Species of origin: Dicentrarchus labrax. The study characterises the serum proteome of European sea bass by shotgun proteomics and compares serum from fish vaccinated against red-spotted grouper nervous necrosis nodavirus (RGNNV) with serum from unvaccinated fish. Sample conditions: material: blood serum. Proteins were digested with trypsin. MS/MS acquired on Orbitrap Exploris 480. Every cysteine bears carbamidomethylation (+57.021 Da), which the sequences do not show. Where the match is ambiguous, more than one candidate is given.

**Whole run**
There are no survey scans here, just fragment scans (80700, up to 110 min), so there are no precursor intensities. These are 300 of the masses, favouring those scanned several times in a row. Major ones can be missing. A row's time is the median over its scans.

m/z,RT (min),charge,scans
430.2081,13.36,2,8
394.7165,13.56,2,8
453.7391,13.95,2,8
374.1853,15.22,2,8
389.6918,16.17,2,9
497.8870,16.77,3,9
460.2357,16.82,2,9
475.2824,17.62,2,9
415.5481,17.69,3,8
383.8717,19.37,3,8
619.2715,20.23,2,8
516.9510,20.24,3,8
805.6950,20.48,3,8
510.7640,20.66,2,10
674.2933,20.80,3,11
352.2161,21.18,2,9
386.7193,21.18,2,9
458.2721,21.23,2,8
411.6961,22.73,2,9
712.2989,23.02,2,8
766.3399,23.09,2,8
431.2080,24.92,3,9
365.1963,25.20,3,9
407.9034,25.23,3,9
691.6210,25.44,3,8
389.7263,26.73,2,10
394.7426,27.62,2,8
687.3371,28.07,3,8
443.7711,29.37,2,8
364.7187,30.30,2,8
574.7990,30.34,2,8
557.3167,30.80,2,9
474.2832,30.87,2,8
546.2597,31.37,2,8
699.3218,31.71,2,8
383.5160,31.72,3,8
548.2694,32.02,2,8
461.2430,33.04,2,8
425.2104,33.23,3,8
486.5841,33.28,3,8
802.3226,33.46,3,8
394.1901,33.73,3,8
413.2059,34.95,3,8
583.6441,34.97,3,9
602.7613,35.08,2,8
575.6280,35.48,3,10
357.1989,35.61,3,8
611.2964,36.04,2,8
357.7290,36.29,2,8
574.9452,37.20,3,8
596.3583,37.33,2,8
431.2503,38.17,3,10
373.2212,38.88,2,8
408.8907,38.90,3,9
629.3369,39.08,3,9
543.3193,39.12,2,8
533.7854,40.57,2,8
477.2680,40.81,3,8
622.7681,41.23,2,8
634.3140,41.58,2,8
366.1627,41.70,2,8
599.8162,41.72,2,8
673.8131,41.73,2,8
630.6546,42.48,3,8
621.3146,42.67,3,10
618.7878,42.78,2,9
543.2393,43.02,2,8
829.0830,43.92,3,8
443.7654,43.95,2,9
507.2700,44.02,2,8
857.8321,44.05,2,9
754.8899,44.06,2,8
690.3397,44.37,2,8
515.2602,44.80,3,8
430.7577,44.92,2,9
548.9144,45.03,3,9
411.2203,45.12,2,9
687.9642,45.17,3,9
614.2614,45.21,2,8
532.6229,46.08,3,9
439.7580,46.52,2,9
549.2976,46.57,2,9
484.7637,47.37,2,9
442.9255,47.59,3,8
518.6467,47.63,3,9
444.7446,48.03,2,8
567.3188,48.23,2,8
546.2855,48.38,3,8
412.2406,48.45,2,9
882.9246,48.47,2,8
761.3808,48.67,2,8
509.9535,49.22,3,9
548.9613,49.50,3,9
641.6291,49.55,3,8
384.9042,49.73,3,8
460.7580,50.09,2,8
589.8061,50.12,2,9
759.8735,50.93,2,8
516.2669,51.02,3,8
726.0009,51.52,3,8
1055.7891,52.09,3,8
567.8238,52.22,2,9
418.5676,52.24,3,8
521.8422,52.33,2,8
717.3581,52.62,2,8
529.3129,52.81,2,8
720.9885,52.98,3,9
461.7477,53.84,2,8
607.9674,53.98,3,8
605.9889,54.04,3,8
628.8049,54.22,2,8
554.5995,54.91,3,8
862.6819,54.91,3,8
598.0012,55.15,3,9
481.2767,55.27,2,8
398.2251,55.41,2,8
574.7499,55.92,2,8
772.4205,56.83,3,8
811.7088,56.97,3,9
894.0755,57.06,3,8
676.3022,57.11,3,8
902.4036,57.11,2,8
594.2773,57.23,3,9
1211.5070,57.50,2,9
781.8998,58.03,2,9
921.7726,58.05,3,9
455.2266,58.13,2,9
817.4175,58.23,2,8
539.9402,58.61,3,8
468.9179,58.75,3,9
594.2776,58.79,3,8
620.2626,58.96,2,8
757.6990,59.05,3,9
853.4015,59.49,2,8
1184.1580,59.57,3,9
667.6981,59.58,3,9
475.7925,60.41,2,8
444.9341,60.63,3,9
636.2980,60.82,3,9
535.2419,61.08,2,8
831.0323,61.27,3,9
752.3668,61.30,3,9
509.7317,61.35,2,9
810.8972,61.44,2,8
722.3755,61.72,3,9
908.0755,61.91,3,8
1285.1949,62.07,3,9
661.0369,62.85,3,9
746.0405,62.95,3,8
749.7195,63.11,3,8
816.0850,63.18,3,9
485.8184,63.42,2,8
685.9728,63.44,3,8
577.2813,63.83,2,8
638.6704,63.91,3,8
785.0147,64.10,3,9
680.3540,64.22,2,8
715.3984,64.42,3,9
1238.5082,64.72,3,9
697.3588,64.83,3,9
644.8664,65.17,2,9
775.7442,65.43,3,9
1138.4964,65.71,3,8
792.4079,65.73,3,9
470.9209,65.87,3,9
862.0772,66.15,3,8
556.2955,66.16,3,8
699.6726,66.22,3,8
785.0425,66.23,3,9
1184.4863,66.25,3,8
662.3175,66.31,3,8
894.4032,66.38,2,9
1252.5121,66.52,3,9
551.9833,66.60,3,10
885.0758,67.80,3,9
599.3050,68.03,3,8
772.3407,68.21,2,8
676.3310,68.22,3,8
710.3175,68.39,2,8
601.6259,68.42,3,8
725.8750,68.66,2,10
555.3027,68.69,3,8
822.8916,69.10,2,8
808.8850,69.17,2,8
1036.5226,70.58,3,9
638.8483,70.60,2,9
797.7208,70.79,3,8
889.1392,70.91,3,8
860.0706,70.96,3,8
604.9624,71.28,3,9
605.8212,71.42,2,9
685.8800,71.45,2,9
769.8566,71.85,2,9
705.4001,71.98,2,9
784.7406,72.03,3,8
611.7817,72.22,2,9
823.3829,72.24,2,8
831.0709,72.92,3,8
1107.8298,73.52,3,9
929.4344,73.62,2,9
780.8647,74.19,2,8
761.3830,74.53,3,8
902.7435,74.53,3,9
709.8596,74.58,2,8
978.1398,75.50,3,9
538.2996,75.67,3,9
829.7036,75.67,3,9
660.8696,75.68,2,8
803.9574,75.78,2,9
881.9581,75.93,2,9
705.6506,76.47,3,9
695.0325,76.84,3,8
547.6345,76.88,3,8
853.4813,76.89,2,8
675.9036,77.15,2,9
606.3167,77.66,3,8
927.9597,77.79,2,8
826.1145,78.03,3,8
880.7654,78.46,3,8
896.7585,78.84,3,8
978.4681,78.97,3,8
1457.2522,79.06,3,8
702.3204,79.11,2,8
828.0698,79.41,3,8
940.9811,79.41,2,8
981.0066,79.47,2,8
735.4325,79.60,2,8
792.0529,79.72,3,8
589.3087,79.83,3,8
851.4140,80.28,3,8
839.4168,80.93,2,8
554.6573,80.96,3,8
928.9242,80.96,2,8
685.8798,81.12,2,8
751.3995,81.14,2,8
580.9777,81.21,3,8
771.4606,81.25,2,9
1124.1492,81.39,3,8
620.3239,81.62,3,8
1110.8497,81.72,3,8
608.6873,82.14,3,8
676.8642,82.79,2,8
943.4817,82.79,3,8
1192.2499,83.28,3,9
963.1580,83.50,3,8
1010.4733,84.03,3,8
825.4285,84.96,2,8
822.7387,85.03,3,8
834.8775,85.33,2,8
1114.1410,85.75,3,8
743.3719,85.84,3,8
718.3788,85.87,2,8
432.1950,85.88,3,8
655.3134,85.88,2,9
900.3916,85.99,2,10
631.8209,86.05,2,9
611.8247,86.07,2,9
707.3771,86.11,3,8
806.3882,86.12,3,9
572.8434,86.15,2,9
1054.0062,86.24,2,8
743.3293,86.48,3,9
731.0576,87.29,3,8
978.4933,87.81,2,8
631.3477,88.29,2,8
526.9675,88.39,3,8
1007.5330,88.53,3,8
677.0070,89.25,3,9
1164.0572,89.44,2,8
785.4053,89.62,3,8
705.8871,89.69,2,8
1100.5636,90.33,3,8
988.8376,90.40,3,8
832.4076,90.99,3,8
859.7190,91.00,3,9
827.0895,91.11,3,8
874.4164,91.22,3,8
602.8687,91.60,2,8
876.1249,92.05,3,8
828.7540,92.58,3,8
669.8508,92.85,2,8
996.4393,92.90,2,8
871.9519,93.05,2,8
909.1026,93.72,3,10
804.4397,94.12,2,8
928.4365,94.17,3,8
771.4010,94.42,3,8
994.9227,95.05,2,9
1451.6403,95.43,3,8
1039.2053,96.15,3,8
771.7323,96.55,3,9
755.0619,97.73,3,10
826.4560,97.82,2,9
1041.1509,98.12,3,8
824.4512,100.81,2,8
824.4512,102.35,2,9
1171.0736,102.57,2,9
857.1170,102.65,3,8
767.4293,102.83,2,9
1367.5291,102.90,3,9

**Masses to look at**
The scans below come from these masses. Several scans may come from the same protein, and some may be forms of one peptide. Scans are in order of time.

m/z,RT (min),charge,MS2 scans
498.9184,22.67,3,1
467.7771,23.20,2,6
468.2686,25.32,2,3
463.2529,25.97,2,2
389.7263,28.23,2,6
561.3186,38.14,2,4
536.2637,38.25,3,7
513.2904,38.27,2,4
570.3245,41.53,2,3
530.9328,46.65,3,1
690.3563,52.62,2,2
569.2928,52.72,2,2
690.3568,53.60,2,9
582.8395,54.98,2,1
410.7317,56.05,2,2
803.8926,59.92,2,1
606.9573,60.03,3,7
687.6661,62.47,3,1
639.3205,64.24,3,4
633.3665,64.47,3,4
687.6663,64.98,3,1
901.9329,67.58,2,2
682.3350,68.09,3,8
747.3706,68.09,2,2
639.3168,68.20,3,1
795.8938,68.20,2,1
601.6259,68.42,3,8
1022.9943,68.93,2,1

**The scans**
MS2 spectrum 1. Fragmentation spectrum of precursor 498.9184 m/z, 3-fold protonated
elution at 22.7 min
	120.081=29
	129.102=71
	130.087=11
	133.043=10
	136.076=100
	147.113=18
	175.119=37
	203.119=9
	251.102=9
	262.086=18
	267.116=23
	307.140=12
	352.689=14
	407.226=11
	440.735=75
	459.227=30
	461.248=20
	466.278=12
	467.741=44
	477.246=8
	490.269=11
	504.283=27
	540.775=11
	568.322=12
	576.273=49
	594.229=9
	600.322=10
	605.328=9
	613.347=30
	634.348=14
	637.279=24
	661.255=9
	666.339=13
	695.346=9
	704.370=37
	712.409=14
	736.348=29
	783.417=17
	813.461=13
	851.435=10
Possible identities:
#1 YDQM[Oxidation]KTVFYKR - 99%
From: Apolipoprotein A-II (apoa2, A0A8C4DAE6)
Annotated peaks: 120.081 is immonium F, 136.076 is immonium Y, 175.119 is y1, 251.102 is a2, 466.278 is y3, 600.322 is y9-NH3++, 613.347 is y4, 634.348 is y10-CH4SO++, 666.339 is y10++, 712.409 is y5, 813.461 is y6

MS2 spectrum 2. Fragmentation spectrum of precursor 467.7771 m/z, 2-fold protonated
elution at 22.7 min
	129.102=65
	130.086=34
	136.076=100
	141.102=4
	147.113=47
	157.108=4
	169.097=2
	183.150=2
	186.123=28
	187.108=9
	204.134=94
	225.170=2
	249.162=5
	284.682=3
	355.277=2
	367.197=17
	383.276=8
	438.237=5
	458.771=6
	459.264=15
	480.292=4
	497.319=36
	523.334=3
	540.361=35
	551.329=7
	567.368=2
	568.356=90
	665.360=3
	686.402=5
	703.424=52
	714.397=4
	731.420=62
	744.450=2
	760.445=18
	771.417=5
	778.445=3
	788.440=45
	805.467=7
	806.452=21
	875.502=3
Possible identities:
#1 RLLNAYGK - 99%
From: Apolipoprotein A-II (apoa2, A0A8C4DAE6)
Annotated peaks: 129.102 is y1-H2O, 130.086 is y1-NH3, 136.076 is immonium Y, 147.113 is y1, 186.123 is y2-H2O, 187.108 is y2-NH3, 204.134 is y2, 249.162 is b4++, 284.682 is b5++, 355.277 is a3, 367.197 is y3, 383.276 is b3, 438.237 is y4, 458.771 is precursor-H2O++, 459.264 is precursor-NH3++, 480.292 is b4-NH3, 497.319 is b4, 540.361 is a5, 551.329 is b5-NH3, 568.356 is b5, 665.360 is y6, 703.424 is a6, 714.397 is b6-NH3, 731.420 is b6, 760.445 is a7, 771.417 is b7-NH3, 778.445 is y7, 788.440 is b7

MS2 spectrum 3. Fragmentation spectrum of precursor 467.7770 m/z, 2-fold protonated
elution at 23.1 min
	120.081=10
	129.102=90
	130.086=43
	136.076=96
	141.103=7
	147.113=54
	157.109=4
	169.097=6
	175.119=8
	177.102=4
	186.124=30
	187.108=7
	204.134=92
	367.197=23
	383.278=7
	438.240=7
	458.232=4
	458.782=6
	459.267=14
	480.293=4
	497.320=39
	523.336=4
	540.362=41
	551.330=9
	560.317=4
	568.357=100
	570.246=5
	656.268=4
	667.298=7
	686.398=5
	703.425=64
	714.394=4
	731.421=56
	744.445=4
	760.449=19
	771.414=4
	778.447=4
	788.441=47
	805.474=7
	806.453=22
Same precursor as scan 2 and at about the same time. The peaks in common include that scan's b4, b5, b6, b7, y1, y2, y3 and y7.
Possible identities:
#1 RLLNAYGK - 99%
From: Apolipoprotein A-II (apoa2, A0A8C4DAE6)
Annotated peaks: 129.102 is y1-H2O, 130.086 is y1-NH3, 136.076 is immonium Y, 147.113 is y1, 186.124 is y2-H2O, 187.108 is y2-NH3, 204.134 is y2, 367.197 is y3, 383.278 is b3, 459.267 is precursor-NH3++, 480.293 is b4-NH3, 497.320 is b4, 540.362 is a5, 551.330 is b5-NH3, 568.357 is b5, 703.425 is a6, 714.394 is b6-NH3, 731.421 is b6, 760.449 is a7, 771.414 is b7-NH3, 778.447 is y7, 788.441 is b7

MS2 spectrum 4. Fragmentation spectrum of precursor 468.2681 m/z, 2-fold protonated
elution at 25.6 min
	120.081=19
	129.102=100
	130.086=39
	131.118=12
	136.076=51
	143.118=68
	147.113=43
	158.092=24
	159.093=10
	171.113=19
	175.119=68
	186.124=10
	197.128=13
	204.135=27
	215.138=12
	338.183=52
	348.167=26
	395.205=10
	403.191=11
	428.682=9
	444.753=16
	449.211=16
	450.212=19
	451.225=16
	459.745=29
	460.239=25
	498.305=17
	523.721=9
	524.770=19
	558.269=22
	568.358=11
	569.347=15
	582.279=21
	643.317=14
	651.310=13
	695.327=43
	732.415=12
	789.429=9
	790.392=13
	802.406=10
Against scan 2, the neutral mass is about 0.98 Da heavier. Shared peaks include that scan's y1 and y2. Shifted by that mass: that scan's b4 to 498.305, b5 to 569.347, b6 to 732.415, b7 to 789.429.
Possible identities:
#1 RLLN[Deamidated]AYGK - 95%
From: Apolipoprotein A-II (apoa2, A0A8C4DAE6)
Annotated peaks: 129.102 is y1-H2O, 130.086 is y1-NH3, 136.076 is immonium Y, 147.113 is y1, 186.124 is y2-H2O, 204.135 is y2, 498.305 is b4, 569.347 is b5, 732.415 is b6, 789.429 is b7

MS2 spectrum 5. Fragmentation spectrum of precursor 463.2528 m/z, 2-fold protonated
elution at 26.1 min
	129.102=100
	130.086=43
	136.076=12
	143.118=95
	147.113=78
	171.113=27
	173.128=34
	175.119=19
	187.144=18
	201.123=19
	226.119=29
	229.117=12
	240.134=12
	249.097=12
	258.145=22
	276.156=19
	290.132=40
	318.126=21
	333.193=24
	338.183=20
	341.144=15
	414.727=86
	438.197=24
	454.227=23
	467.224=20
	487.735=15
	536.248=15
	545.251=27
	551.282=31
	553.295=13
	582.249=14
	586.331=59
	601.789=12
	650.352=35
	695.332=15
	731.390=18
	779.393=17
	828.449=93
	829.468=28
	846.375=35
Possible identities:
#1 PPQDLVEK - 99%
From: Apolipoprotein A-II (apoa2, A0A8C4DAE6)
Annotated peaks: 129.102 is y1-H2O, 130.086 is y1-NH3, 147.113 is y1, 258.145 is y2-H2O, 276.156 is y2, 341.144 is internal-PQD, 414.727 is y7++, 438.197 is b4, 454.227 is internal-PQDL, 551.282 is b5, 553.295 is internal-PQDLV, 650.352 is b6, 731.390 is y6, 779.393 is b7, 828.449 is y7

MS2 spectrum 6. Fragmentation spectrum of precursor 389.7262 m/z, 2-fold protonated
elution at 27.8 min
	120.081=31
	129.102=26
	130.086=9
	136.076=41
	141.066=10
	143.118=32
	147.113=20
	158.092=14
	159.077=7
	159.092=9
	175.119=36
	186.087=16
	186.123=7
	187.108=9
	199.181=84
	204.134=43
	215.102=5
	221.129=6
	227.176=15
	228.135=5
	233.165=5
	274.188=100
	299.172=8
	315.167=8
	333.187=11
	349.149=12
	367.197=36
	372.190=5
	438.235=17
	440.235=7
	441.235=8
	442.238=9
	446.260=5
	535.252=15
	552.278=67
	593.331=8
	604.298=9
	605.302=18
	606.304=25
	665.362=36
Against scan 3, this peptide measures about 156.10 Da lighter. Recurring here: that scan's y1, y2 and y3. Moved by the same mass: scan 3's b3 to 227.176 (b2 here).
Possible identities:
#1 LLNAYGK - 99%
From: Apolipoprotein A-II (apoa2, A0A8C4DAE6)
Annotated peaks: 129.102 is y1-H2O, 130.086 is y1-NH3, 136.076 is immonium Y, 147.113 is y1, 158.092 is internal-NA-CO, 186.087 is internal-NA, 186.123 is y2-H2O, 187.108 is y2-NH3, 199.181 is a2, 204.134 is y2, 227.176 is b2, 228.135 is internal-LN, 299.172 is internal-LNA, 333.187 is y6++, 349.149 is internal-NAY, 367.197 is y3, 438.235 is y4, 535.252 is y5-NH3, 552.278 is y5, 665.362 is y6

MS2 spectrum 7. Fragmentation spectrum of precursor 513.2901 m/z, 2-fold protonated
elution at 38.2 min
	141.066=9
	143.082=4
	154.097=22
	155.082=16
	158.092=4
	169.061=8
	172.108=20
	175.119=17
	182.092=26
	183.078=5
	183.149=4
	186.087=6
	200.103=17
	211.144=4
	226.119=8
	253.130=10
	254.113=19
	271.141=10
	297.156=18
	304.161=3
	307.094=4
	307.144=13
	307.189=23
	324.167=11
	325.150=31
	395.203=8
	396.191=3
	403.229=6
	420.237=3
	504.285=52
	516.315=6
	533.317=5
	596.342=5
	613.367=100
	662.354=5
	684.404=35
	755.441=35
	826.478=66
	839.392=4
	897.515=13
Possible identities:
#1 QAAAAPLVER - 99%
From: Apolipoprotein A-II (apoa2, A0A8C4DAE6)
Annotated peaks: 143.082 is internal-AA, 158.092 is y1-NH3, 172.108 is a2, 175.119 is y1, 182.092 is b2-H2O, 183.078 is b2-NH3, 183.149 is internal-PL-CO, 200.103 is b2, 211.144 is internal-PL, 253.130 is b3-H2O, 254.113 is b3-NH3, 271.141 is b3, 304.161 is y2, 307.189 is y5++, 324.167 is b4-H2O, 325.150 is b4-NH3, 395.203 is b5-H2O, 396.191 is b5-NH3, 403.229 is y3, 504.285 is precursor-H2O++, 516.315 is y4, 596.342 is y5-NH3, 613.367 is y5, 684.404 is y6, 755.441 is y7, 826.478 is y8, 897.515 is y9

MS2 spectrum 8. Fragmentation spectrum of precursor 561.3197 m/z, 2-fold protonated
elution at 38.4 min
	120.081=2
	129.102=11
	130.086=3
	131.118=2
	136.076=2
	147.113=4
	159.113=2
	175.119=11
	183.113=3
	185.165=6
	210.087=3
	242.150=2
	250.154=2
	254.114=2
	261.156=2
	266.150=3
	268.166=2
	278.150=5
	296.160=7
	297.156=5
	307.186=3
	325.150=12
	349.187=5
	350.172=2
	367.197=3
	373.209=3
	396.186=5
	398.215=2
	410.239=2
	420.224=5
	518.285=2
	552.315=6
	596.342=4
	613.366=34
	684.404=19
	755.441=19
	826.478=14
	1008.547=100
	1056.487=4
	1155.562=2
Relative to scan 7, the neutral mass is about 96.06 Da heavier. The peaks in common include scan 7's y1, y5, y5++, y6, y7 and y8. Shifted by that mass: that scan's b2 to 296.160 (b3 here), b3 to 367.197 (b4 here).
Possible identities:
#1 LQ[Ammonia-loss]AAAAPLVER - 50%
From: Apolipoprotein A-II (apoa2, A0A8C4DAE6), if the peptide is right
Annotated peaks: 175.119 is y1, 254.114 is internal-Q[Ammonia-loss]AA, 268.166 is a3, 278.150 is b3-H2O, 296.160 is b3, 307.186 is y5++, 325.150 is internal-Q[Ammonia-loss]AAA, 349.187 is b4-H2O, 350.172 is b4-NH3, 367.197 is b4, 420.224 is b5-H2O, 552.315 is precursor-H2O++, 596.342 is y5-NH3, 613.366 is y5, 684.404 is y6, 755.441 is y7, 826.478 is y8, 1008.547 is y10

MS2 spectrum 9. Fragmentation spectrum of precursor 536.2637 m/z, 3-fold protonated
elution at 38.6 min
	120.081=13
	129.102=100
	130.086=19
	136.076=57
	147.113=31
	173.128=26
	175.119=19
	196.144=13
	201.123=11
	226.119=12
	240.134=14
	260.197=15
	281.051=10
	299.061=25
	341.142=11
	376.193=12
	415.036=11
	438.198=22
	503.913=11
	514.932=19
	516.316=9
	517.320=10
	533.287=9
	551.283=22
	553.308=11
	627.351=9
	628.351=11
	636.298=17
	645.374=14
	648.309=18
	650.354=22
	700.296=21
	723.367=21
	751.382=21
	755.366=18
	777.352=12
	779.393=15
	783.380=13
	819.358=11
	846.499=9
Relative to scan 5, this peptide measures about 681.28 Da heavier. Recurring here: scan 5's b4, b5, b6, b7 and y1. Shifted by that mass, divided by the ion's charge: scan 5's y7++ to 755.366 (y12++ here).
Possible identities:
#1 PPQDLVEKYDQM[Oxidation]K - 99%
From: Apolipoprotein A-II (apoa2, A0A8C4DAE6)
Annotated peaks: 129.102 is y1-H2O, 130.086 is y1-NH3, 136.076 is immonium Y, 147.113 is y1, 438.198 is b4, 503.913 is y12+++, 514.932 is precursor-CH4SO+++, 551.283 is b5, 636.298 is y5-CH4SO, 650.354 is b6, 700.296 is y5, 723.367 is y12-CH4SO++, 755.366 is y12++, 779.393 is b7

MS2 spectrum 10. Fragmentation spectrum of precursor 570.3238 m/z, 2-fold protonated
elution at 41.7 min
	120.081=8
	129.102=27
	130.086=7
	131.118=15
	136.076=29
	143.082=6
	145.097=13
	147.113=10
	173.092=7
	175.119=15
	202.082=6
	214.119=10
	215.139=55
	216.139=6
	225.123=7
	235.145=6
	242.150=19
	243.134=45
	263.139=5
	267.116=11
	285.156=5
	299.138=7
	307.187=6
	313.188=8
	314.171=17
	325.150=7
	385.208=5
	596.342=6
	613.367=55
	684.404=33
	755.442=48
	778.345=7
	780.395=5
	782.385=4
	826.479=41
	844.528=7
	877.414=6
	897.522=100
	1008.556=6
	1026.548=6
Relative to scan 7, the neutral mass is about 114.07 Da heavier. The peaks in common include that scan's y1, y5, y5++, y6, y7, y8 and y9. Shifted by that mass: that scan's b2 to 314.171 (b3 here), b3 to 385.208 (b4 here).
Possible identities:
#1 LQ[Deamidated]AAAAPLVER - 98%
From: Apolipoprotein A-II (apoa2, A0A8C4DAE6)
Annotated peaks: 143.082 is internal-AA, 175.119 is y1, 214.119 is internal-AAA, 215.139 is a2, 225.123 is b2-H2O, 243.134 is b2, 285.156 is internal-AAAA, 307.187 is y5++, 314.171 is b3, 385.208 is b4, 596.342 is y5-NH3, 613.367 is y5, 684.404 is y6, 755.442 is y7, 826.479 is y8, 897.522 is y9, 1008.556 is y10-H2O

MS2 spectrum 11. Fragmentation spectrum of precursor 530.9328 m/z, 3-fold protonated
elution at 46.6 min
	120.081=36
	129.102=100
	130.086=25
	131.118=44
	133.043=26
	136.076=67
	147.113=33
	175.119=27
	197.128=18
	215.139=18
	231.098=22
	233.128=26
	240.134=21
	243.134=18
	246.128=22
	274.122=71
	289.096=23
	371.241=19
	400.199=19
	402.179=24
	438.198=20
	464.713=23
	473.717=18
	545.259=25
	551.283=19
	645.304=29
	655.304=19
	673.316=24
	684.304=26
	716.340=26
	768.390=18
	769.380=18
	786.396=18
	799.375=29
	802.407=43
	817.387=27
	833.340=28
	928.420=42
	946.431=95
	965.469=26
Compared with scan 9, this peptide measures about 15.99 Da lighter. The peaks in common include that scan's b4, b5 and y1. Shifted by that mass: that scan's y5 to 684.304.
Possible identities:
#1 PPQDLVEKYDQMK - 85%
From: Apolipoprotein A-II (apoa2, A0A8C4DAE6)
Annotated peaks: 129.102 is y1-H2O, 130.086 is y1-NH3, 136.076 is immonium Y, 147.113 is y1, 438.198 is b4, 551.283 is b5, 684.304 is y5

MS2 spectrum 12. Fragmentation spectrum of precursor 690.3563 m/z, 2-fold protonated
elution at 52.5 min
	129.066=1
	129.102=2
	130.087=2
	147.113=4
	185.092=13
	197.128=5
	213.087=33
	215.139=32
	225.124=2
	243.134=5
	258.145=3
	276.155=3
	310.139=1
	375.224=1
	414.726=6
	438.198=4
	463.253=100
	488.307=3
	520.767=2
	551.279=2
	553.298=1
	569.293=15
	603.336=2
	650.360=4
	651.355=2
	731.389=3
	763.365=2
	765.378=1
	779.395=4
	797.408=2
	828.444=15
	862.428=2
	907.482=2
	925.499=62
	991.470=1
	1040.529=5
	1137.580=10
Compared with scan 5, the neutral mass is about 454.21 Da heavier. The peaks in common include scan 5's y1, y2, y6, y7 and y7++.
Possible identities:
#1 EIPDPPQDLVEK - 99%
From: Apolipoprotein A-II (apoa2, A0A8C4DAE6)
Annotated peaks: 129.102 is y1-H2O, 130.087 is y1-NH3, 147.113 is y1, 185.092 is internal-PD-CO, 213.087 is internal-PD, 215.139 is a2, 225.124 is b2-H2O, 243.134 is b2, 258.145 is y2-H2O, 276.155 is y2, 310.139 is internal-PDP, 375.224 is y3, 414.726 is y7++, 438.198 is internal-DPPQ, 463.253 is y8++, 488.307 is y4, 520.767 is y9++, 551.279 is internal-PPQDL, 553.298 is internal-PQDLV, 569.293 is y10++, 603.336 is y5, 731.389 is y6, 828.444 is y7, 907.482 is y8-H2O, 925.499 is y8, 1040.529 is y9, 1137.580 is y10

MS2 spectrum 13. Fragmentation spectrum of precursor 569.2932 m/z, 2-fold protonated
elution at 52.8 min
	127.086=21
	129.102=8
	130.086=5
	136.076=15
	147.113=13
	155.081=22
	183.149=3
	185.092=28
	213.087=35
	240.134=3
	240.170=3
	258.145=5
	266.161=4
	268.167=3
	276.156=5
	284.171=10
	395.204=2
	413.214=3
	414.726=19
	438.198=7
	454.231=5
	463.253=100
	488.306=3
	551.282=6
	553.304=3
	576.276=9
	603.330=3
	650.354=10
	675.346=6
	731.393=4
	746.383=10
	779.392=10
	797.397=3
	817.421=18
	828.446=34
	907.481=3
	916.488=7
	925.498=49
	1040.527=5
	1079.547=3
Relative to scan 5, the neutral mass is about 212.08 Da heavier. The peaks in common include that scan's y1, y2, y6, y7 and y7++.
Possible identities:
#1 PDPPQDLVEK - 99%
From: Apolipoprotein A-II (apoa2, A0A8C4DAE6)
Annotated peaks: 129.102 is y1-H2O, 130.086 is y1-NH3, 147.113 is y1, 185.092 is a2, 213.087 is b2, 258.145 is y2-H2O, 276.156 is y2, 414.726 is y7++, 438.198 is internal-DPPQ, 454.231 is internal-PQDL, 463.253 is y8++, 488.306 is y4, 551.282 is internal-PPQDL, 603.330 is y5, 650.354 is internal-PPQDLV, 731.393 is y6, 828.446 is y7, 907.481 is y8-H2O, 925.498 is y8, 1040.527 is y9

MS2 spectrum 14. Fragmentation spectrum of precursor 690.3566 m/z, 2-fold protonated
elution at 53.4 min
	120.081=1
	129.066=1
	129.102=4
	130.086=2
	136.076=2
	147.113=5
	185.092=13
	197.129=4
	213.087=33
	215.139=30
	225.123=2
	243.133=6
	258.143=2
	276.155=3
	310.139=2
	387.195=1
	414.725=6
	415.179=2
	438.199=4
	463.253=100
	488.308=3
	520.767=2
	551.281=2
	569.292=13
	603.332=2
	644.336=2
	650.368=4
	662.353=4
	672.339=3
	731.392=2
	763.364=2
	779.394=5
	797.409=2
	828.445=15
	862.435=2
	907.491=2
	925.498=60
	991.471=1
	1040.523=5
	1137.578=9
The same precursor as scan 12. Shared peaks include that scan's y7, y7++, y8, y8++, y9, y9++, y10 and y10++.
Possible identities:
#1 EIPDPPQDLVEK - 99%
From: Apolipoprotein A-II (apoa2, A0A8C4DAE6)
Annotated peaks: 129.102 is y1-H2O, 130.086 is y1-NH3, 147.113 is y1, 185.092 is internal-PD-CO, 213.087 is internal-PD, 215.139 is a2, 225.123 is b2-H2O, 243.133 is b2, 258.143 is y2-H2O, 276.155 is y2, 310.139 is internal-PDP, 414.725 is y7++, 438.199 is internal-DPPQ, 463.253 is y8++, 488.308 is y4, 520.767 is y9++, 551.281 is internal-PPQDL, 569.292 is y10++, 603.332 is y5, 731.392 is y6, 828.445 is y7, 907.491 is y8-H2O, 925.498 is y8, 1040.523 is y9, 1137.578 is y10

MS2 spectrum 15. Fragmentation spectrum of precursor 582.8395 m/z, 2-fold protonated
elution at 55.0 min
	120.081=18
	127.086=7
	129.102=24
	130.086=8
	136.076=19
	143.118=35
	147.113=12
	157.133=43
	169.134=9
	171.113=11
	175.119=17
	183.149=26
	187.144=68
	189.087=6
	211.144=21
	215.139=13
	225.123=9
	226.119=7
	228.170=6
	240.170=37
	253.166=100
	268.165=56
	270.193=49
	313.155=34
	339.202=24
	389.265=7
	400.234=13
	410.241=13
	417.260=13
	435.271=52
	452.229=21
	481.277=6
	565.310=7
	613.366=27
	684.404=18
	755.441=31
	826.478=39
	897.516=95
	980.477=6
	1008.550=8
Compared with scan 10, this peptide measures about 25.03 Da heavier. Shared peaks include that scan's y1, y5, y6, y7, y8 and y9. Moved by the same mass: that scan's b2 to 268.165, b3 to 339.202, b4 to 410.241.
Possible identities:
#1 [Delta:H(2)C(2)]-LQAAAAPLVER - 90%
From: Apolipoprotein A-II (apoa2, A0A8C4DAE6)
Annotated peaks: 175.119 is y1, 240.170 is a2, 268.165 is b2, 339.202 is b3, 410.241 is b4, 481.277 is b5, 613.366 is y5, 684.404 is y6, 755.441 is y7, 826.478 is y8, 897.516 is y9, 1008.550 is y10-NH3

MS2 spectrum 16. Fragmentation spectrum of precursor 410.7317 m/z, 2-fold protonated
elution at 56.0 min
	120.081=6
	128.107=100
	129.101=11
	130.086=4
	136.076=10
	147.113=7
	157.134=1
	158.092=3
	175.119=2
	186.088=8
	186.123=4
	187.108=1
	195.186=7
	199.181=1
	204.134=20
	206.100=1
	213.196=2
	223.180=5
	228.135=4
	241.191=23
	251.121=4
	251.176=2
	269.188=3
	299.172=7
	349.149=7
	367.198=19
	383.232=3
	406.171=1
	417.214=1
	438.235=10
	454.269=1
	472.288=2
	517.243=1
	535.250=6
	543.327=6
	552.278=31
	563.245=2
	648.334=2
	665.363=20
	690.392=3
Relative to scan 6, this peptide measures about 42.01 Da heavier. The peaks in common include that scan's y1, y2, y3, y4, y5 and y6. Moved by the same mass: scan 6's b2 to 269.188.
Possible identities:
#1 [Acetyl]-LLNAYGK - 90%
From: Apolipoprotein A-II (apoa2, A0A8C4DAE6)
Annotated peaks: 128.107 is a1, 129.101 is y1-H2O, 130.086 is y1-NH3, 136.076 is immonium Y, 147.113 is y1, 158.092 is internal-NA-CO, 186.088 is internal-NA, 186.123 is y2-H2O, 187.108 is y2-NH3, 204.134 is y2, 228.135 is internal-LN, 241.191 is a2, 251.176 is b2-H2O, 269.188 is b2, 299.172 is internal-LNA, 349.149 is internal-NAY, 367.198 is y3, 383.232 is b3, 406.171 is internal-NAYG, 438.235 is y4, 454.269 is b4, 535.250 is y5-NH3, 552.278 is y5, 648.334 is y6-NH3, 665.363 is y6

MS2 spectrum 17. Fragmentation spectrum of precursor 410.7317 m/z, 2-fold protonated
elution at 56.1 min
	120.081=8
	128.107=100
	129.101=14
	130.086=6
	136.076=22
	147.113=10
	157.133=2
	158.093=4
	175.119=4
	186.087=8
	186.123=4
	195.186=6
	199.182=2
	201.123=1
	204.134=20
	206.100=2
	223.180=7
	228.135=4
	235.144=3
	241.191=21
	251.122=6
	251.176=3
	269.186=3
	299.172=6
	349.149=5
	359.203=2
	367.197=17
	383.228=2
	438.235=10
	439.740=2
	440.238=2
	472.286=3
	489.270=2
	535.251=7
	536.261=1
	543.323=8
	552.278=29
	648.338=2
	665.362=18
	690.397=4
Same precursor as scan 16 and at about the same time. The peaks in common include that scan's b2, b3, y1, y2, y3, y4, y5 and y6.
Possible identities:
#1 [Acetyl]-LLNAYGK - 85%
From: Apolipoprotein A-II (apoa2, A0A8C4DAE6)
Annotated peaks: 128.107 is a1, 129.101 is y1-H2O, 130.086 is y1-NH3, 136.076 is immonium Y, 147.113 is y1, 158.093 is internal-NA-CO, 186.087 is internal-NA, 186.123 is y2-H2O, 204.134 is y2, 228.135 is internal-LN, 241.191 is a2, 251.176 is b2-H2O, 269.186 is b2, 299.172 is internal-LNA, 349.149 is internal-NAY, 367.197 is y3, 383.228 is b3, 438.235 is y4, 535.251 is y5-NH3, 552.278 is y5, 648.338 is y6-NH3, 665.362 is y6

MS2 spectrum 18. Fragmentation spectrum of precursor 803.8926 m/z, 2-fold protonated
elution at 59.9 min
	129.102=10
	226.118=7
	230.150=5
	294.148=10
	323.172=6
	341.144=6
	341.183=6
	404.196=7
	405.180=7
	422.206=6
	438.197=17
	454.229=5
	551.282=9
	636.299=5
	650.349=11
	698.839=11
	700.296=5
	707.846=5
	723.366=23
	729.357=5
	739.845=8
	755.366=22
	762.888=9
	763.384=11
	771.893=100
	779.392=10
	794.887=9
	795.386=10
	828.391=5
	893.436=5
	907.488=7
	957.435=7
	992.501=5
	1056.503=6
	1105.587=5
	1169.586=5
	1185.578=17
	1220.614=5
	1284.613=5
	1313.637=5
Same neutral mass as scan 9, in a different charge state, but 21 min later. Shared peaks include scan 9's b4, b5, b6, b7, y5 and y12++.
Possible identities:
#1 PPQDLVEKYDQM[Oxidation]K - 99%
From: Apolipoprotein A-II (apoa2, A0A8C4DAE6)
Annotated peaks: 129.102 is y1-H2O, 226.118 is internal-PQ, 230.150 is y2-CH4SO, 294.148 is y2, 323.172 is b3, 341.144 is internal-PQD, 404.196 is y3-H2O, 405.180 is y3-NH3, 422.206 is y3, 438.197 is b4, 454.229 is internal-PQDL, 551.282 is b5, 636.299 is y5-CH4SO, 650.349 is b6, 700.296 is y5, 723.366 is y12-CH4SO++, 755.366 is y12++, 771.893 is precursor-CH4SO++, 779.392 is b7, 794.887 is precursor-H2O++, 795.386 is precursor-NH3++, 828.391 is y6, 893.436 is y7-CH4SO, 907.488 is b8, 957.435 is y7, 992.501 is y8-CH4SO, 1056.503 is y8, 1105.587 is y9-CH4SO, 1169.586 is y9, 1185.578 is b10, 1220.614 is y10-CH4SO, 1284.613 is y10, 1313.637 is b11

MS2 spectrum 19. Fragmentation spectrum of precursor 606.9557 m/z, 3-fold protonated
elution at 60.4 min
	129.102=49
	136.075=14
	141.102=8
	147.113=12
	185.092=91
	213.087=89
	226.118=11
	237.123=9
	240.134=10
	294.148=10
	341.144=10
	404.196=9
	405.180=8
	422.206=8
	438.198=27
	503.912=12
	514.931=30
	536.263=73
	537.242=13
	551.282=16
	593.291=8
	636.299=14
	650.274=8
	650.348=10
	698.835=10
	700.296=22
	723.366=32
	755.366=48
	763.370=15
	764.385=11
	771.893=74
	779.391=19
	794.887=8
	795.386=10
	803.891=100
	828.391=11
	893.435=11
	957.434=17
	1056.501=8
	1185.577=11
Compared with scan 18, this peptide measures about 212.07 Da heavier. The peaks in common include that scan's y2, y3, y5, y6, y7, y8 and y12++. Moved by the same mass: that scan's b4 to 650.274 (b6 here).
Possible identities:
#1 PDPPQDLVEKYDQM[Oxidation]K - 99%
From: Apolipoprotein A-II (apoa2, A0A8C4DAE6)
Annotated peaks: 129.102 is y1-H2O, 136.075 is immonium Y, 147.113 is y1, 185.092 is a2, 213.087 is b2, 226.118 is internal-PQ, 294.148 is y2, 341.144 is internal-PQD, 404.196 is y3-H2O, 405.180 is y3-NH3, 422.206 is y3, 438.198 is internal-DPPQ, 503.912 is y12+++, 536.263 is y13+++, 551.282 is b10-H2O++, 636.299 is y5-CH4SO, 650.274 is b6, 650.348 is internal-PPQDLV, 700.296 is y5, 723.366 is y12-CH4SO++, 755.366 is y12++, 771.893 is y13-CH4SO++, 794.887 is y13-H2O++, 795.386 is y13-H2O++ M+1, 803.891 is y13++, 828.391 is y6, 893.435 is y7-CH4SO, 957.434 is y7, 1056.501 is y8

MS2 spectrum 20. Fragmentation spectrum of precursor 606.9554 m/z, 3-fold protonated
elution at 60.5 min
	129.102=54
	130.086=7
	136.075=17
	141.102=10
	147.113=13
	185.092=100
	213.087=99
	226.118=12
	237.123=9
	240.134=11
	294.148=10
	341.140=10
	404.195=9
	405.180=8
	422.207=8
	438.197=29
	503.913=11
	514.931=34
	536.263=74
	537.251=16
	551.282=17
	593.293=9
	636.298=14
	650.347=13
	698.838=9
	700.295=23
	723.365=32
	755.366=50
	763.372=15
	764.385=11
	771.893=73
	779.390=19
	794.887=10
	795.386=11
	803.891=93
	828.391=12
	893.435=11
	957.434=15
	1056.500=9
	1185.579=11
The same precursor as scan 19 and at about the same time. Shared peaks include that scan's y5, y6, y7, y8, y12++, y12+++, y13++ and y13+++.
Possible identities:
#1 PDPPQDLVEKYDQM[Oxidation]K - 99%
From: Apolipoprotein A-II (apoa2, A0A8C4DAE6)
Annotated peaks: 129.102 is y1-H2O, 130.086 is y1-NH3, 136.075 is immonium Y, 147.113 is y1, 185.092 is a2, 213.087 is b2, 226.118 is internal-PQ, 294.148 is y2, 404.195 is y3-H2O, 405.180 is y3-NH3, 422.207 is y3, 438.197 is internal-DPPQ, 503.913 is y12+++, 536.263 is y13+++, 551.282 is b10-H2O++, 636.298 is y5-CH4SO, 650.347 is internal-PPQDLV, 700.295 is y5, 723.365 is y12-CH4SO++, 755.366 is y12++, 771.893 is y13-CH4SO++, 794.887 is y13-H2O++, 795.386 is y13-NH3++, 803.891 is y13++, 828.391 is y6, 893.435 is y7-CH4SO, 957.434 is y7, 1056.500 is y8

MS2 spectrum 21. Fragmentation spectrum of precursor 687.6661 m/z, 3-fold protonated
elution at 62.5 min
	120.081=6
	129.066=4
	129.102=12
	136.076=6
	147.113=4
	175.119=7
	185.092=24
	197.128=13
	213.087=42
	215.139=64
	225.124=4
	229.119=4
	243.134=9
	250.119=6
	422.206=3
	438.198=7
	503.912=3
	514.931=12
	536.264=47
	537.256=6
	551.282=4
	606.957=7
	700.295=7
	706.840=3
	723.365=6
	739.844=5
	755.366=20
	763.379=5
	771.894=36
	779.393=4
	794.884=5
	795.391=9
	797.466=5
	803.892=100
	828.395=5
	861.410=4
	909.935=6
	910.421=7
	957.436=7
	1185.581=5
Compared with scan 19, this peptide measures about 242.13 Da heavier. The peaks in common include that scan's y1, y3, y5, y6, y7, y12++ and y13++.
Possible identities:
#1 EIPDPPQDLVEKYDQM[Oxidation]K - 99%
From: Apolipoprotein A-II (apoa2, A0A8C4DAE6)
Annotated peaks: 129.102 is y1-H2O, 136.076 is immonium Y, 147.113 is y1, 185.092 is internal-PD-CO, 213.087 is internal-PD, 215.139 is a2, 225.124 is b2-H2O, 229.119 is internal-DL, 243.134 is b2, 422.206 is y3, 438.198 is internal-DPPQ, 551.282 is internal-PPQDL, 606.957 is y15+++, 700.295 is y5, 706.840 is y11++, 723.365 is y12-CH4SO++, 755.366 is y12++, 771.894 is y13-CH4SO++, 794.884 is y13-H2O++, 795.391 is y13-H2O++ M+1, 803.892 is y13++, 828.395 is y6, 861.410 is y14++, 909.935 is y15++, 957.436 is y7

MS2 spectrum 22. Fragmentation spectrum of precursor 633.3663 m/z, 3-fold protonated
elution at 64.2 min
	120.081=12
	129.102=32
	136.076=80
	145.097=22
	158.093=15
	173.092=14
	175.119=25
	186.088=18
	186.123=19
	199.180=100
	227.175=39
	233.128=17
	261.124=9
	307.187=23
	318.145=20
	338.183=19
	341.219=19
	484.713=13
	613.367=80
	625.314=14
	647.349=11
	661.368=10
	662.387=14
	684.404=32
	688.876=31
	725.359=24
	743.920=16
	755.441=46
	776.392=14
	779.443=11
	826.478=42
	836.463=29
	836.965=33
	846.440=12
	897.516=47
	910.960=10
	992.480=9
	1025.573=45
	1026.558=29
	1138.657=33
Against scan 7, this peptide measures about 872.51 Da heavier. Shared peaks include that scan's y1, y5, y5++, y6, y7, y8 and y9.
Possible identities:
#1 LLNAYGKLQAAAAPLVER - 99%
From: Apolipoprotein A-II (apoa2, A0A8C4DAE6)
Annotated peaks: 136.076 is immonium Y, 158.093 is y1-NH3, 175.119 is y1, 186.088 is internal-NA, 186.123 is internal-GK, 199.180 is a2, 227.175 is b2, 307.187 is y5++, 341.219 is b3, 613.367 is y5, 662.387 is y13++, 684.404 is y6, 743.920 is y14++, 755.441 is y7, 779.443 is y15++, 826.478 is y8, 836.463 is y16++, 836.965 is y16++ M+1, 897.516 is y9, 1025.573 is y10, 1138.657 is y11

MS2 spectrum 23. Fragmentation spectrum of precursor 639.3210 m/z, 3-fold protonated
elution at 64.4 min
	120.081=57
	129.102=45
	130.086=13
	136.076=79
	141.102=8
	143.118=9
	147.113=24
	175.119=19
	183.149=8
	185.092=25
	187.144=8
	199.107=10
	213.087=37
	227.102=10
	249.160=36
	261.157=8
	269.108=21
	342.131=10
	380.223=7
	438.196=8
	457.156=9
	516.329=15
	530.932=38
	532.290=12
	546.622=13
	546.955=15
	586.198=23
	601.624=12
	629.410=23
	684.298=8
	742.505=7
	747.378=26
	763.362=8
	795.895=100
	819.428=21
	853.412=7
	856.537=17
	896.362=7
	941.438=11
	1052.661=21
Against scan 11, the neutral mass is about 325.16 Da heavier. The peaks in common include that scan's y1 and y5. Moved by the same mass: scan 11's b4 to 763.362 (b7 here).
Possible identities:
#1 IPDPPQDLVEKYDQMK - 90%
From: Apolipoprotein A-II (apoa2, A0A8C4DAE6)
Annotated peaks: 129.102 is y1-H2O, 130.086 is y1-NH3, 136.076 is immonium Y, 147.113 is y1, 183.149 is a2, 438.196 is internal-DPPQ, 530.932 is y13+++, 601.624 is y15+++, 684.298 is y5, 763.362 is b7, 795.895 is y13++, 853.412 is y14++, 941.438 is y7

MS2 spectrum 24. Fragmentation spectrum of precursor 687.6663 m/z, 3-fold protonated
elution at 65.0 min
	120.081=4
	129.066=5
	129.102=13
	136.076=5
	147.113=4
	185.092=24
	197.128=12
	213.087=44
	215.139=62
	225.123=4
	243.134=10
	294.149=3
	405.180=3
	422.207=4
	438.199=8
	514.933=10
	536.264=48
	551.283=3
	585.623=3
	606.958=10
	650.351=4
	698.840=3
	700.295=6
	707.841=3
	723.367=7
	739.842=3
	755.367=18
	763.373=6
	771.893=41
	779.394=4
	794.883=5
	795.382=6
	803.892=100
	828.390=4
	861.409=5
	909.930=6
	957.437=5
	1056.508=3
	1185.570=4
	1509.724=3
Same precursor as scan 21, but 3 min later. The peaks in common include that scan's y5, y6, y7, y12++, y13++, y14++, y15++ and y15+++.
Possible identities:
#1 EIPDPPQDLVEKYDQM[Oxidation]K - 99%
From: Apolipoprotein A-II (apoa2, A0A8C4DAE6)
Annotated peaks: 129.102 is y1-H2O, 136.076 is immonium Y, 147.113 is y1, 185.092 is internal-PD-CO, 213.087 is internal-PD, 215.139 is a2, 225.123 is b2-H2O, 243.134 is b2, 294.149 is y2, 405.180 is y3-NH3, 422.207 is y3, 438.199 is internal-DPPQ, 551.283 is internal-PPQDL, 606.958 is y15+++, 650.351 is internal-PPQDLV, 700.295 is y5, 723.367 is y12-CH4SO++, 755.367 is y12++, 771.893 is y13-CH4SO++, 794.883 is y13-H2O++, 795.382 is y13-NH3++, 803.892 is y13++, 828.390 is y6, 861.409 is y14++, 909.930 is y15++, 957.437 is y7, 1056.508 is y8, 1509.724 is y12

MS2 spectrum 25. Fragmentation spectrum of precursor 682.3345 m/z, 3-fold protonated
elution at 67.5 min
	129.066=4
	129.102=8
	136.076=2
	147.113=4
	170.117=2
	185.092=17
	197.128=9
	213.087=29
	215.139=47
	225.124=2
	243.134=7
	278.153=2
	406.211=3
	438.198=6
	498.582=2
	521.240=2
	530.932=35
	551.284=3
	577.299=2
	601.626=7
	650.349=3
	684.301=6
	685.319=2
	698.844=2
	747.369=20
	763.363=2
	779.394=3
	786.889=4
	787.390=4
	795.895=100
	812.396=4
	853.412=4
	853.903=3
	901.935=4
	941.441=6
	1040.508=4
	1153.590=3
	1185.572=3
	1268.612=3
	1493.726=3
Relative to scan 21, this peptide measures about 15.99 Da lighter. Shared peaks include that scan's b2 and y1. Moved by the same mass, divided by the ion's charge: that scan's y3 to 406.211, y5 to 684.301, y6 to 812.396, y7 to 941.441, y11++ to 698.844.
Possible identities:
#1 EIPDPPQDLVEKYDQMK - 99%
From: Apolipoprotein A-II (apoa2, A0A8C4DAE6)
Annotated peaks: 129.102 is y1-H2O, 136.076 is immonium Y, 147.113 is y1, 185.092 is internal-PD-CO, 213.087 is internal-PD, 215.139 is a2, 225.124 is b2-H2O, 243.134 is b2, 278.153 is y2, 406.211 is y3, 438.198 is internal-DPPQ, 521.240 is y4, 551.284 is internal-PPQDL, 577.299 is y9++, 601.626 is y15+++, 650.349 is internal-PPQDLV, 684.301 is y5, 698.844 is y11++, 747.369 is y12++, 786.889 is y13-H2O++, 787.390 is y13-H2O++ M+1, 795.895 is y13++, 812.396 is y6, 853.412 is y14++, 901.935 is y15++, 941.441 is y7, 1040.508 is y8, 1153.590 is y9, 1268.612 is y10, 1493.726 is y12

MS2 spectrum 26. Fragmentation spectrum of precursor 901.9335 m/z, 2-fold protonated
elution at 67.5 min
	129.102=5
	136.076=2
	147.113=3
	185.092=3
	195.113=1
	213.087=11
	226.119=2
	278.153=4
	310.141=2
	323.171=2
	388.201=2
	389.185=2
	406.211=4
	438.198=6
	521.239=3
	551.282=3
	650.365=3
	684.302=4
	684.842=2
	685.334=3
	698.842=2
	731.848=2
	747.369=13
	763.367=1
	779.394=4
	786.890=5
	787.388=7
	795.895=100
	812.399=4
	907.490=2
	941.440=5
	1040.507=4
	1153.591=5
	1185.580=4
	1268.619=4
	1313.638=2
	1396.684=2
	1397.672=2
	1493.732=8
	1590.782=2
Relative to scan 20, this peptide measures about 15.99 Da lighter. Shared peaks include scan 20's b2 and y1. Shifted by that mass: that scan's y2 to 278.153, y3 to 406.211, y5 to 684.302, y6 to 812.399, y7 to 941.440.
Possible identities:
#1 PDPPQDLVEKYDQMK - 99%
From: Apolipoprotein A-II (apoa2, A0A8C4DAE6)
Annotated peaks: 129.102 is y1-H2O, 136.076 is immonium Y, 147.113 is y1, 185.092 is a2, 195.113 is internal-PP, 213.087 is b2, 226.119 is internal-PQ, 278.153 is y2, 310.141 is b3, 323.171 is internal-PPQ, 388.201 is y3-H2O, 389.185 is b4-H2O, 406.211 is y3, 438.198 is internal-DPPQ, 521.239 is y4, 551.282 is b10-H2O++, 684.302 is y5, 698.842 is y11++, 747.369 is y12++, 763.367 is b7, 786.890 is y13-H2O++, 787.388 is y13-NH3++, 795.895 is y13++, 812.399 is y6, 941.440 is y7, 1040.507 is y8, 1153.591 is y9, 1268.619 is y10, 1396.684 is y11, 1493.732 is y12, 1590.782 is y13

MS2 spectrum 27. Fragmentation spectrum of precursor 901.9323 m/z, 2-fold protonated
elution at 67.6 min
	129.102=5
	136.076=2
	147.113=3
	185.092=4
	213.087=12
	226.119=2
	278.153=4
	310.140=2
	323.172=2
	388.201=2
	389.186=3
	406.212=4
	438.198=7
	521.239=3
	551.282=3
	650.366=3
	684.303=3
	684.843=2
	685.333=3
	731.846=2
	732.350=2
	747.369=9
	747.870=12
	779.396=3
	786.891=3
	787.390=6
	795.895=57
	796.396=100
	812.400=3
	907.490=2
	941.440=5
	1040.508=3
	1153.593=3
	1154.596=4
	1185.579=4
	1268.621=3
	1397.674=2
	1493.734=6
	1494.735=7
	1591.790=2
Same precursor as scan 26 and at about the same time. Recurring here: that scan's y6, y7, y8, y9, y10, y12, y12++ and y13++.
Possible identities:
#1 PDPPQDLVEKYDQMK - 99%
From: Apolipoprotein A-II (apoa2, A0A8C4DAE6)
Annotated peaks: 129.102 is y1-H2O, 136.076 is immonium Y, 147.113 is y1, 185.092 is a2, 213.087 is b2, 226.119 is internal-PQ, 278.153 is y2, 310.140 is b3, 323.172 is internal-PPQ, 388.201 is y3-H2O, 389.186 is b4-H2O, 406.212 is y3, 438.198 is internal-DPPQ, 521.239 is y4, 551.282 is b10-H2O++, 684.303 is y5, 747.369 is y12++, 747.870 is y12++ M+1, 786.891 is y13-H2O++, 787.390 is y13-H2O++ M+1, 795.895 is y13++, 796.396 is y13++ M+1, 812.400 is y6, 941.440 is y7, 1040.508 is y8, 1153.593 is y9, 1154.596 is y9 M+1, 1268.621 is y10, 1493.734 is y12, 1494.735 is y12 M+1

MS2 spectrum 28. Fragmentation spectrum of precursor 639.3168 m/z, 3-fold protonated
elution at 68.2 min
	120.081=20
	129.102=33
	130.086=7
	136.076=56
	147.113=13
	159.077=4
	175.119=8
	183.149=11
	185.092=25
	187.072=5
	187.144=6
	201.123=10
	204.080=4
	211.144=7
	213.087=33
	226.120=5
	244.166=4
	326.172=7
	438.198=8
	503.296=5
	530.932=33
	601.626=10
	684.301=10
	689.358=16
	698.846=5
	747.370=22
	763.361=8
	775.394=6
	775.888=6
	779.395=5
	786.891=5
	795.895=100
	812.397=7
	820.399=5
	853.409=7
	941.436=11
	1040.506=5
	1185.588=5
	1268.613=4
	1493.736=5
Same precursor as scan 23, but 4 min later. Recurring here: that scan's b7, y1, y5, y7, y13++, y13+++, y14++ and y15+++.
Possible identities:
#1 IPDPPQDLVEKYDQMK - 90%
From: Apolipoprotein A-II (apoa2, A0A8C4DAE6)
Annotated peaks: 129.102 is y1-H2O, 130.086 is y1-NH3, 136.076 is immonium Y, 147.113 is y1, 183.149 is a2, 185.092 is internal-PD-CO, 211.144 is b2, 213.087 is internal-PD, 226.120 is internal-PQ, 326.172 is b3, 438.198 is internal-DPPQ, 530.932 is y13+++, 601.626 is y15+++, 684.301 is y5, 689.358 is b12-H2O++, 698.846 is y11++, 747.370 is y12++, 763.361 is b7, 786.891 is y13-H2O++, 795.895 is y13++, 812.397 is y6, 853.409 is y14++, 941.436 is y7, 1040.506 is y8, 1268.613 is y10, 1493.736 is y12

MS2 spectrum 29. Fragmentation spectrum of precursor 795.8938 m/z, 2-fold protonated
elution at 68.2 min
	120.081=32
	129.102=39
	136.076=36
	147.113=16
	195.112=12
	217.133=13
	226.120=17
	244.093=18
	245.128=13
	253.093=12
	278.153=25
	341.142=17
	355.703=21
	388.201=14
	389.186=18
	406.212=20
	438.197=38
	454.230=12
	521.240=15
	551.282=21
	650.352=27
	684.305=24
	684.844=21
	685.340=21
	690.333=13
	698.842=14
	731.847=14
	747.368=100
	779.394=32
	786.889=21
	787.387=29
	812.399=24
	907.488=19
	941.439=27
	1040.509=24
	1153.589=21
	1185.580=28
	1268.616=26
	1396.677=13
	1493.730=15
Same neutral mass as scan 11, at another charge, but 22 min later. Recurring here: that scan's b4, b5, y1 and y5.
Possible identities:
#1 PPQDLVEKYDQMK - 99%
From: Apolipoprotein A-II (apoa2, A0A8C4DAE6)
Annotated peaks: 129.102 is y1-H2O, 136.076 is immonium Y, 147.113 is y1, 195.112 is b2, 226.120 is internal-PQ, 244.093 is internal-QD, 278.153 is y2, 341.142 is internal-PQD, 388.201 is y3-H2O, 389.186 is y3-NH3, 406.212 is y3, 438.197 is b4, 454.230 is internal-PQDL, 521.240 is y4, 551.282 is b5, 650.352 is b6, 684.305 is y5, 690.333 is y11-NH3++, 698.842 is y11++, 747.368 is y12++, 779.394 is b7, 786.889 is precursor-H2O++, 787.387 is precursor-NH3++, 812.399 is y6, 907.488 is b8, 941.439 is y7, 1040.509 is y8, 1153.589 is y9, 1185.580 is b10, 1268.616 is y10, 1396.677 is y11, 1493.730 is y12

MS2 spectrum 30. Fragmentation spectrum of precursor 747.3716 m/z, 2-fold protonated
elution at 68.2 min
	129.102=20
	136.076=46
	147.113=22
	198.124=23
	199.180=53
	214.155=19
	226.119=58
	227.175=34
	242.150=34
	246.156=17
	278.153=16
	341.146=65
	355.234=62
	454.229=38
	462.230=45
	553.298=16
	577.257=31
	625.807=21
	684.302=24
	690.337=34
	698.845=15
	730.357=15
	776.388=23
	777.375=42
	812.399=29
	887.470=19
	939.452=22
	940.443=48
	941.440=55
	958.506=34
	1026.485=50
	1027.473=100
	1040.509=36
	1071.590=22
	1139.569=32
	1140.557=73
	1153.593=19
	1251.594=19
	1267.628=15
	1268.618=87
Compared with scan 29, the neutral mass is about 97.04 Da lighter. Shared peaks include scan 29's y2, y5, y6, y7, y8, y9, y10 and y11++. Shifted by that mass: scan 29's b4 to 341.146 (b3 here), b5 to 454.229 (b4 here), b6 to 553.298 (b5 here).
Possible identities:
#1 PQDLVEKYDQMK - 99%
From: Apolipoprotein A-II (apoa2, A0A8C4DAE6)
Annotated peaks: 129.102 is y1-H2O, 136.076 is immonium Y, 147.113 is y1, 198.124 is a2, 226.119 is b2, 278.153 is y2, 341.146 is b3, 454.229 is b4, 553.298 is b5, 625.807 is y10-H2O++, 684.302 is y5, 698.845 is y11++, 812.399 is y6, 941.440 is y7, 1040.509 is y8, 1153.593 is y9, 1251.594 is y10-NH3, 1268.618 is y10

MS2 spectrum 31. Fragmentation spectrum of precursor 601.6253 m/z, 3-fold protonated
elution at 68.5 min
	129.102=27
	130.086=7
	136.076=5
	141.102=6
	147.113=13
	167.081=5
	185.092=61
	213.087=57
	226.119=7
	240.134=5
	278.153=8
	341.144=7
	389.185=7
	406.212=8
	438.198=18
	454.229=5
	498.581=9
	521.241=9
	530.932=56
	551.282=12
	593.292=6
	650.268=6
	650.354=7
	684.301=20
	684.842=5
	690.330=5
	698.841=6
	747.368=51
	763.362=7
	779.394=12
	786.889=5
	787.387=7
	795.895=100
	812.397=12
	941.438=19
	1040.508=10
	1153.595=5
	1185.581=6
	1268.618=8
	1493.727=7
The same neutral mass as scan 26, at another charge. The peaks in common include that scan's y7, y8, y9, y10, y11++, y12, y12++ and y13++.
Possible identities:
#1 PDPPQDLVEKYDQMK - 99%
From: Apolipoprotein A-II (apoa2, A0A8C4DAE6)
Annotated peaks: 129.102 is y1-H2O, 130.086 is y1-NH3, 136.076 is immonium Y, 147.113 is y1, 185.092 is a2, 213.087 is b2, 226.119 is internal-PQ, 278.153 is y2, 341.144 is internal-PQD, 389.185 is b4-H2O, 406.212 is y3, 438.198 is internal-DPPQ, 454.229 is internal-PQDL, 498.581 is y12+++, 521.241 is y4, 530.932 is y13+++, 551.282 is b10-H2O++, 650.354 is internal-PPQDLV, 684.301 is y5, 690.330 is b12-H2O++, 698.841 is y11++, 747.368 is y12++, 763.362 is b7, 786.889 is y13-H2O++, 787.387 is y13-NH3++, 795.895 is y13++, 812.397 is y6, 941.438 is y7, 1040.508 is y8, 1153.595 is y9, 1268.618 is y10, 1493.727 is y12

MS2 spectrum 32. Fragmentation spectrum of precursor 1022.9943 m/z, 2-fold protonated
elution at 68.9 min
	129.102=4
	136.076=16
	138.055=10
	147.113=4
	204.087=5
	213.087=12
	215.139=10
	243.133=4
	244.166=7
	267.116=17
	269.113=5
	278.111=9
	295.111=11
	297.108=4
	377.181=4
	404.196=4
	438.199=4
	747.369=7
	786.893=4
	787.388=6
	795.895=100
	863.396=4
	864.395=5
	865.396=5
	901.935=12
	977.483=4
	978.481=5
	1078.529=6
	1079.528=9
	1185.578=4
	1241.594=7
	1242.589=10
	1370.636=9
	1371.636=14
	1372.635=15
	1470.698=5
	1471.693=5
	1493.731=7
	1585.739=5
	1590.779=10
Same neutral mass as scan 25, at another charge. Shared peaks include scan 25's b2, y1, y12, y12++, y13++ and y15++.
Possible identities:
#1 EIPDPPQDLVEKYDQMK - 60%
From: Apolipoprotein A-II (apoa2, A0A8C4DAE6), if the peptide is right
Annotated peaks: 129.102 is y1-H2O, 136.076 is immonium Y, 147.113 is y1, 213.087 is internal-PD, 215.139 is a2, 243.133 is b2, 438.199 is internal-DPPQ, 747.369 is y12++, 786.893 is y13-H2O++, 787.388 is y13-NH3++, 795.895 is y13++, 901.935 is y15++, 1493.731 is y12, 1590.779 is y13

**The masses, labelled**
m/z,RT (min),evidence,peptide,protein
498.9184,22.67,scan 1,YDQM[Oxidation]KTVFYKR,apoa2
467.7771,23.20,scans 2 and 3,RLLNAYGK,apoa2
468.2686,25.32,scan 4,RLLN[Deamidated]AYGK,apoa2
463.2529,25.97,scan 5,PPQDLVEK,apoa2
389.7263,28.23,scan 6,LLNAYGK,apoa2
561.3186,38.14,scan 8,LQ[Ammonia-loss]AAAAPLVER (uncertain),"apoa2, if the peptide is right"
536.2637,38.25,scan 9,PPQDLVEKYDQM[Oxidation]K,apoa2
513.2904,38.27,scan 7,QAAAAPLVER,apoa2
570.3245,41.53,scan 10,LQ[Deamidated]AAAAPLVER,apoa2
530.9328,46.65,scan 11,PPQDLVEKYDQMK,apoa2
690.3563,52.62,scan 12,EIPDPPQDLVEK,apoa2
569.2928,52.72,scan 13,PDPPQDLVEK,apoa2
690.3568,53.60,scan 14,EIPDPPQDLVEK,apoa2
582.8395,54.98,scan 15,[Delta:H(2)C(2)]-LQAAAAPLVER,apoa2
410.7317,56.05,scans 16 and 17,[Acetyl]-LLNAYGK,apoa2
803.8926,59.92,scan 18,PPQDLVEKYDQM[Oxidation]K,apoa2
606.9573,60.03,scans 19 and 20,PDPPQDLVEKYDQM[Oxidation]K,apoa2
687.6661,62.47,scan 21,EIPDPPQDLVEKYDQM[Oxidation]K,apoa2
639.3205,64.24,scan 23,IPDPPQDLVEKYDQMK,apoa2
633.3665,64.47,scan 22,LLNAYGKLQAAAAPLVER,apoa2
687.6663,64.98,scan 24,EIPDPPQDLVEKYDQM[Oxidation]K,apoa2
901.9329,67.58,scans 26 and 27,PDPPQDLVEKYDQMK,apoa2
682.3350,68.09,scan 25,EIPDPPQDLVEKYDQMK,apoa2
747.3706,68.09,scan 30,PQDLVEKYDQMK,apoa2
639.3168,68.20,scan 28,IPDPPQDLVEKYDQMK,apoa2
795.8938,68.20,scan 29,PPQDLVEKYDQMK,apoa2
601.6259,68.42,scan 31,PDPPQDLVEKYDQMK,apoa2
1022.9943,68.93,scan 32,EIPDPPQDLVEKYDQMK (uncertain),"apoa2, if the peptide is right"

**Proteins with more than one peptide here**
- Scans 1, 2, 3, 4, 5, 6, 7, 9, 10, 11, 12, 13, 14, 15, 16, 17, 18, 19, 20, 21, 22, 23, 24, 25, 26, 27, 28, 29, 30 and 31: 14 peptides of Apolipoprotein A-II (apoa2, A0A8C4DAE6). These scans cover residues 21-61 of its 143 residues. Scans 8 and 32 may belong here too.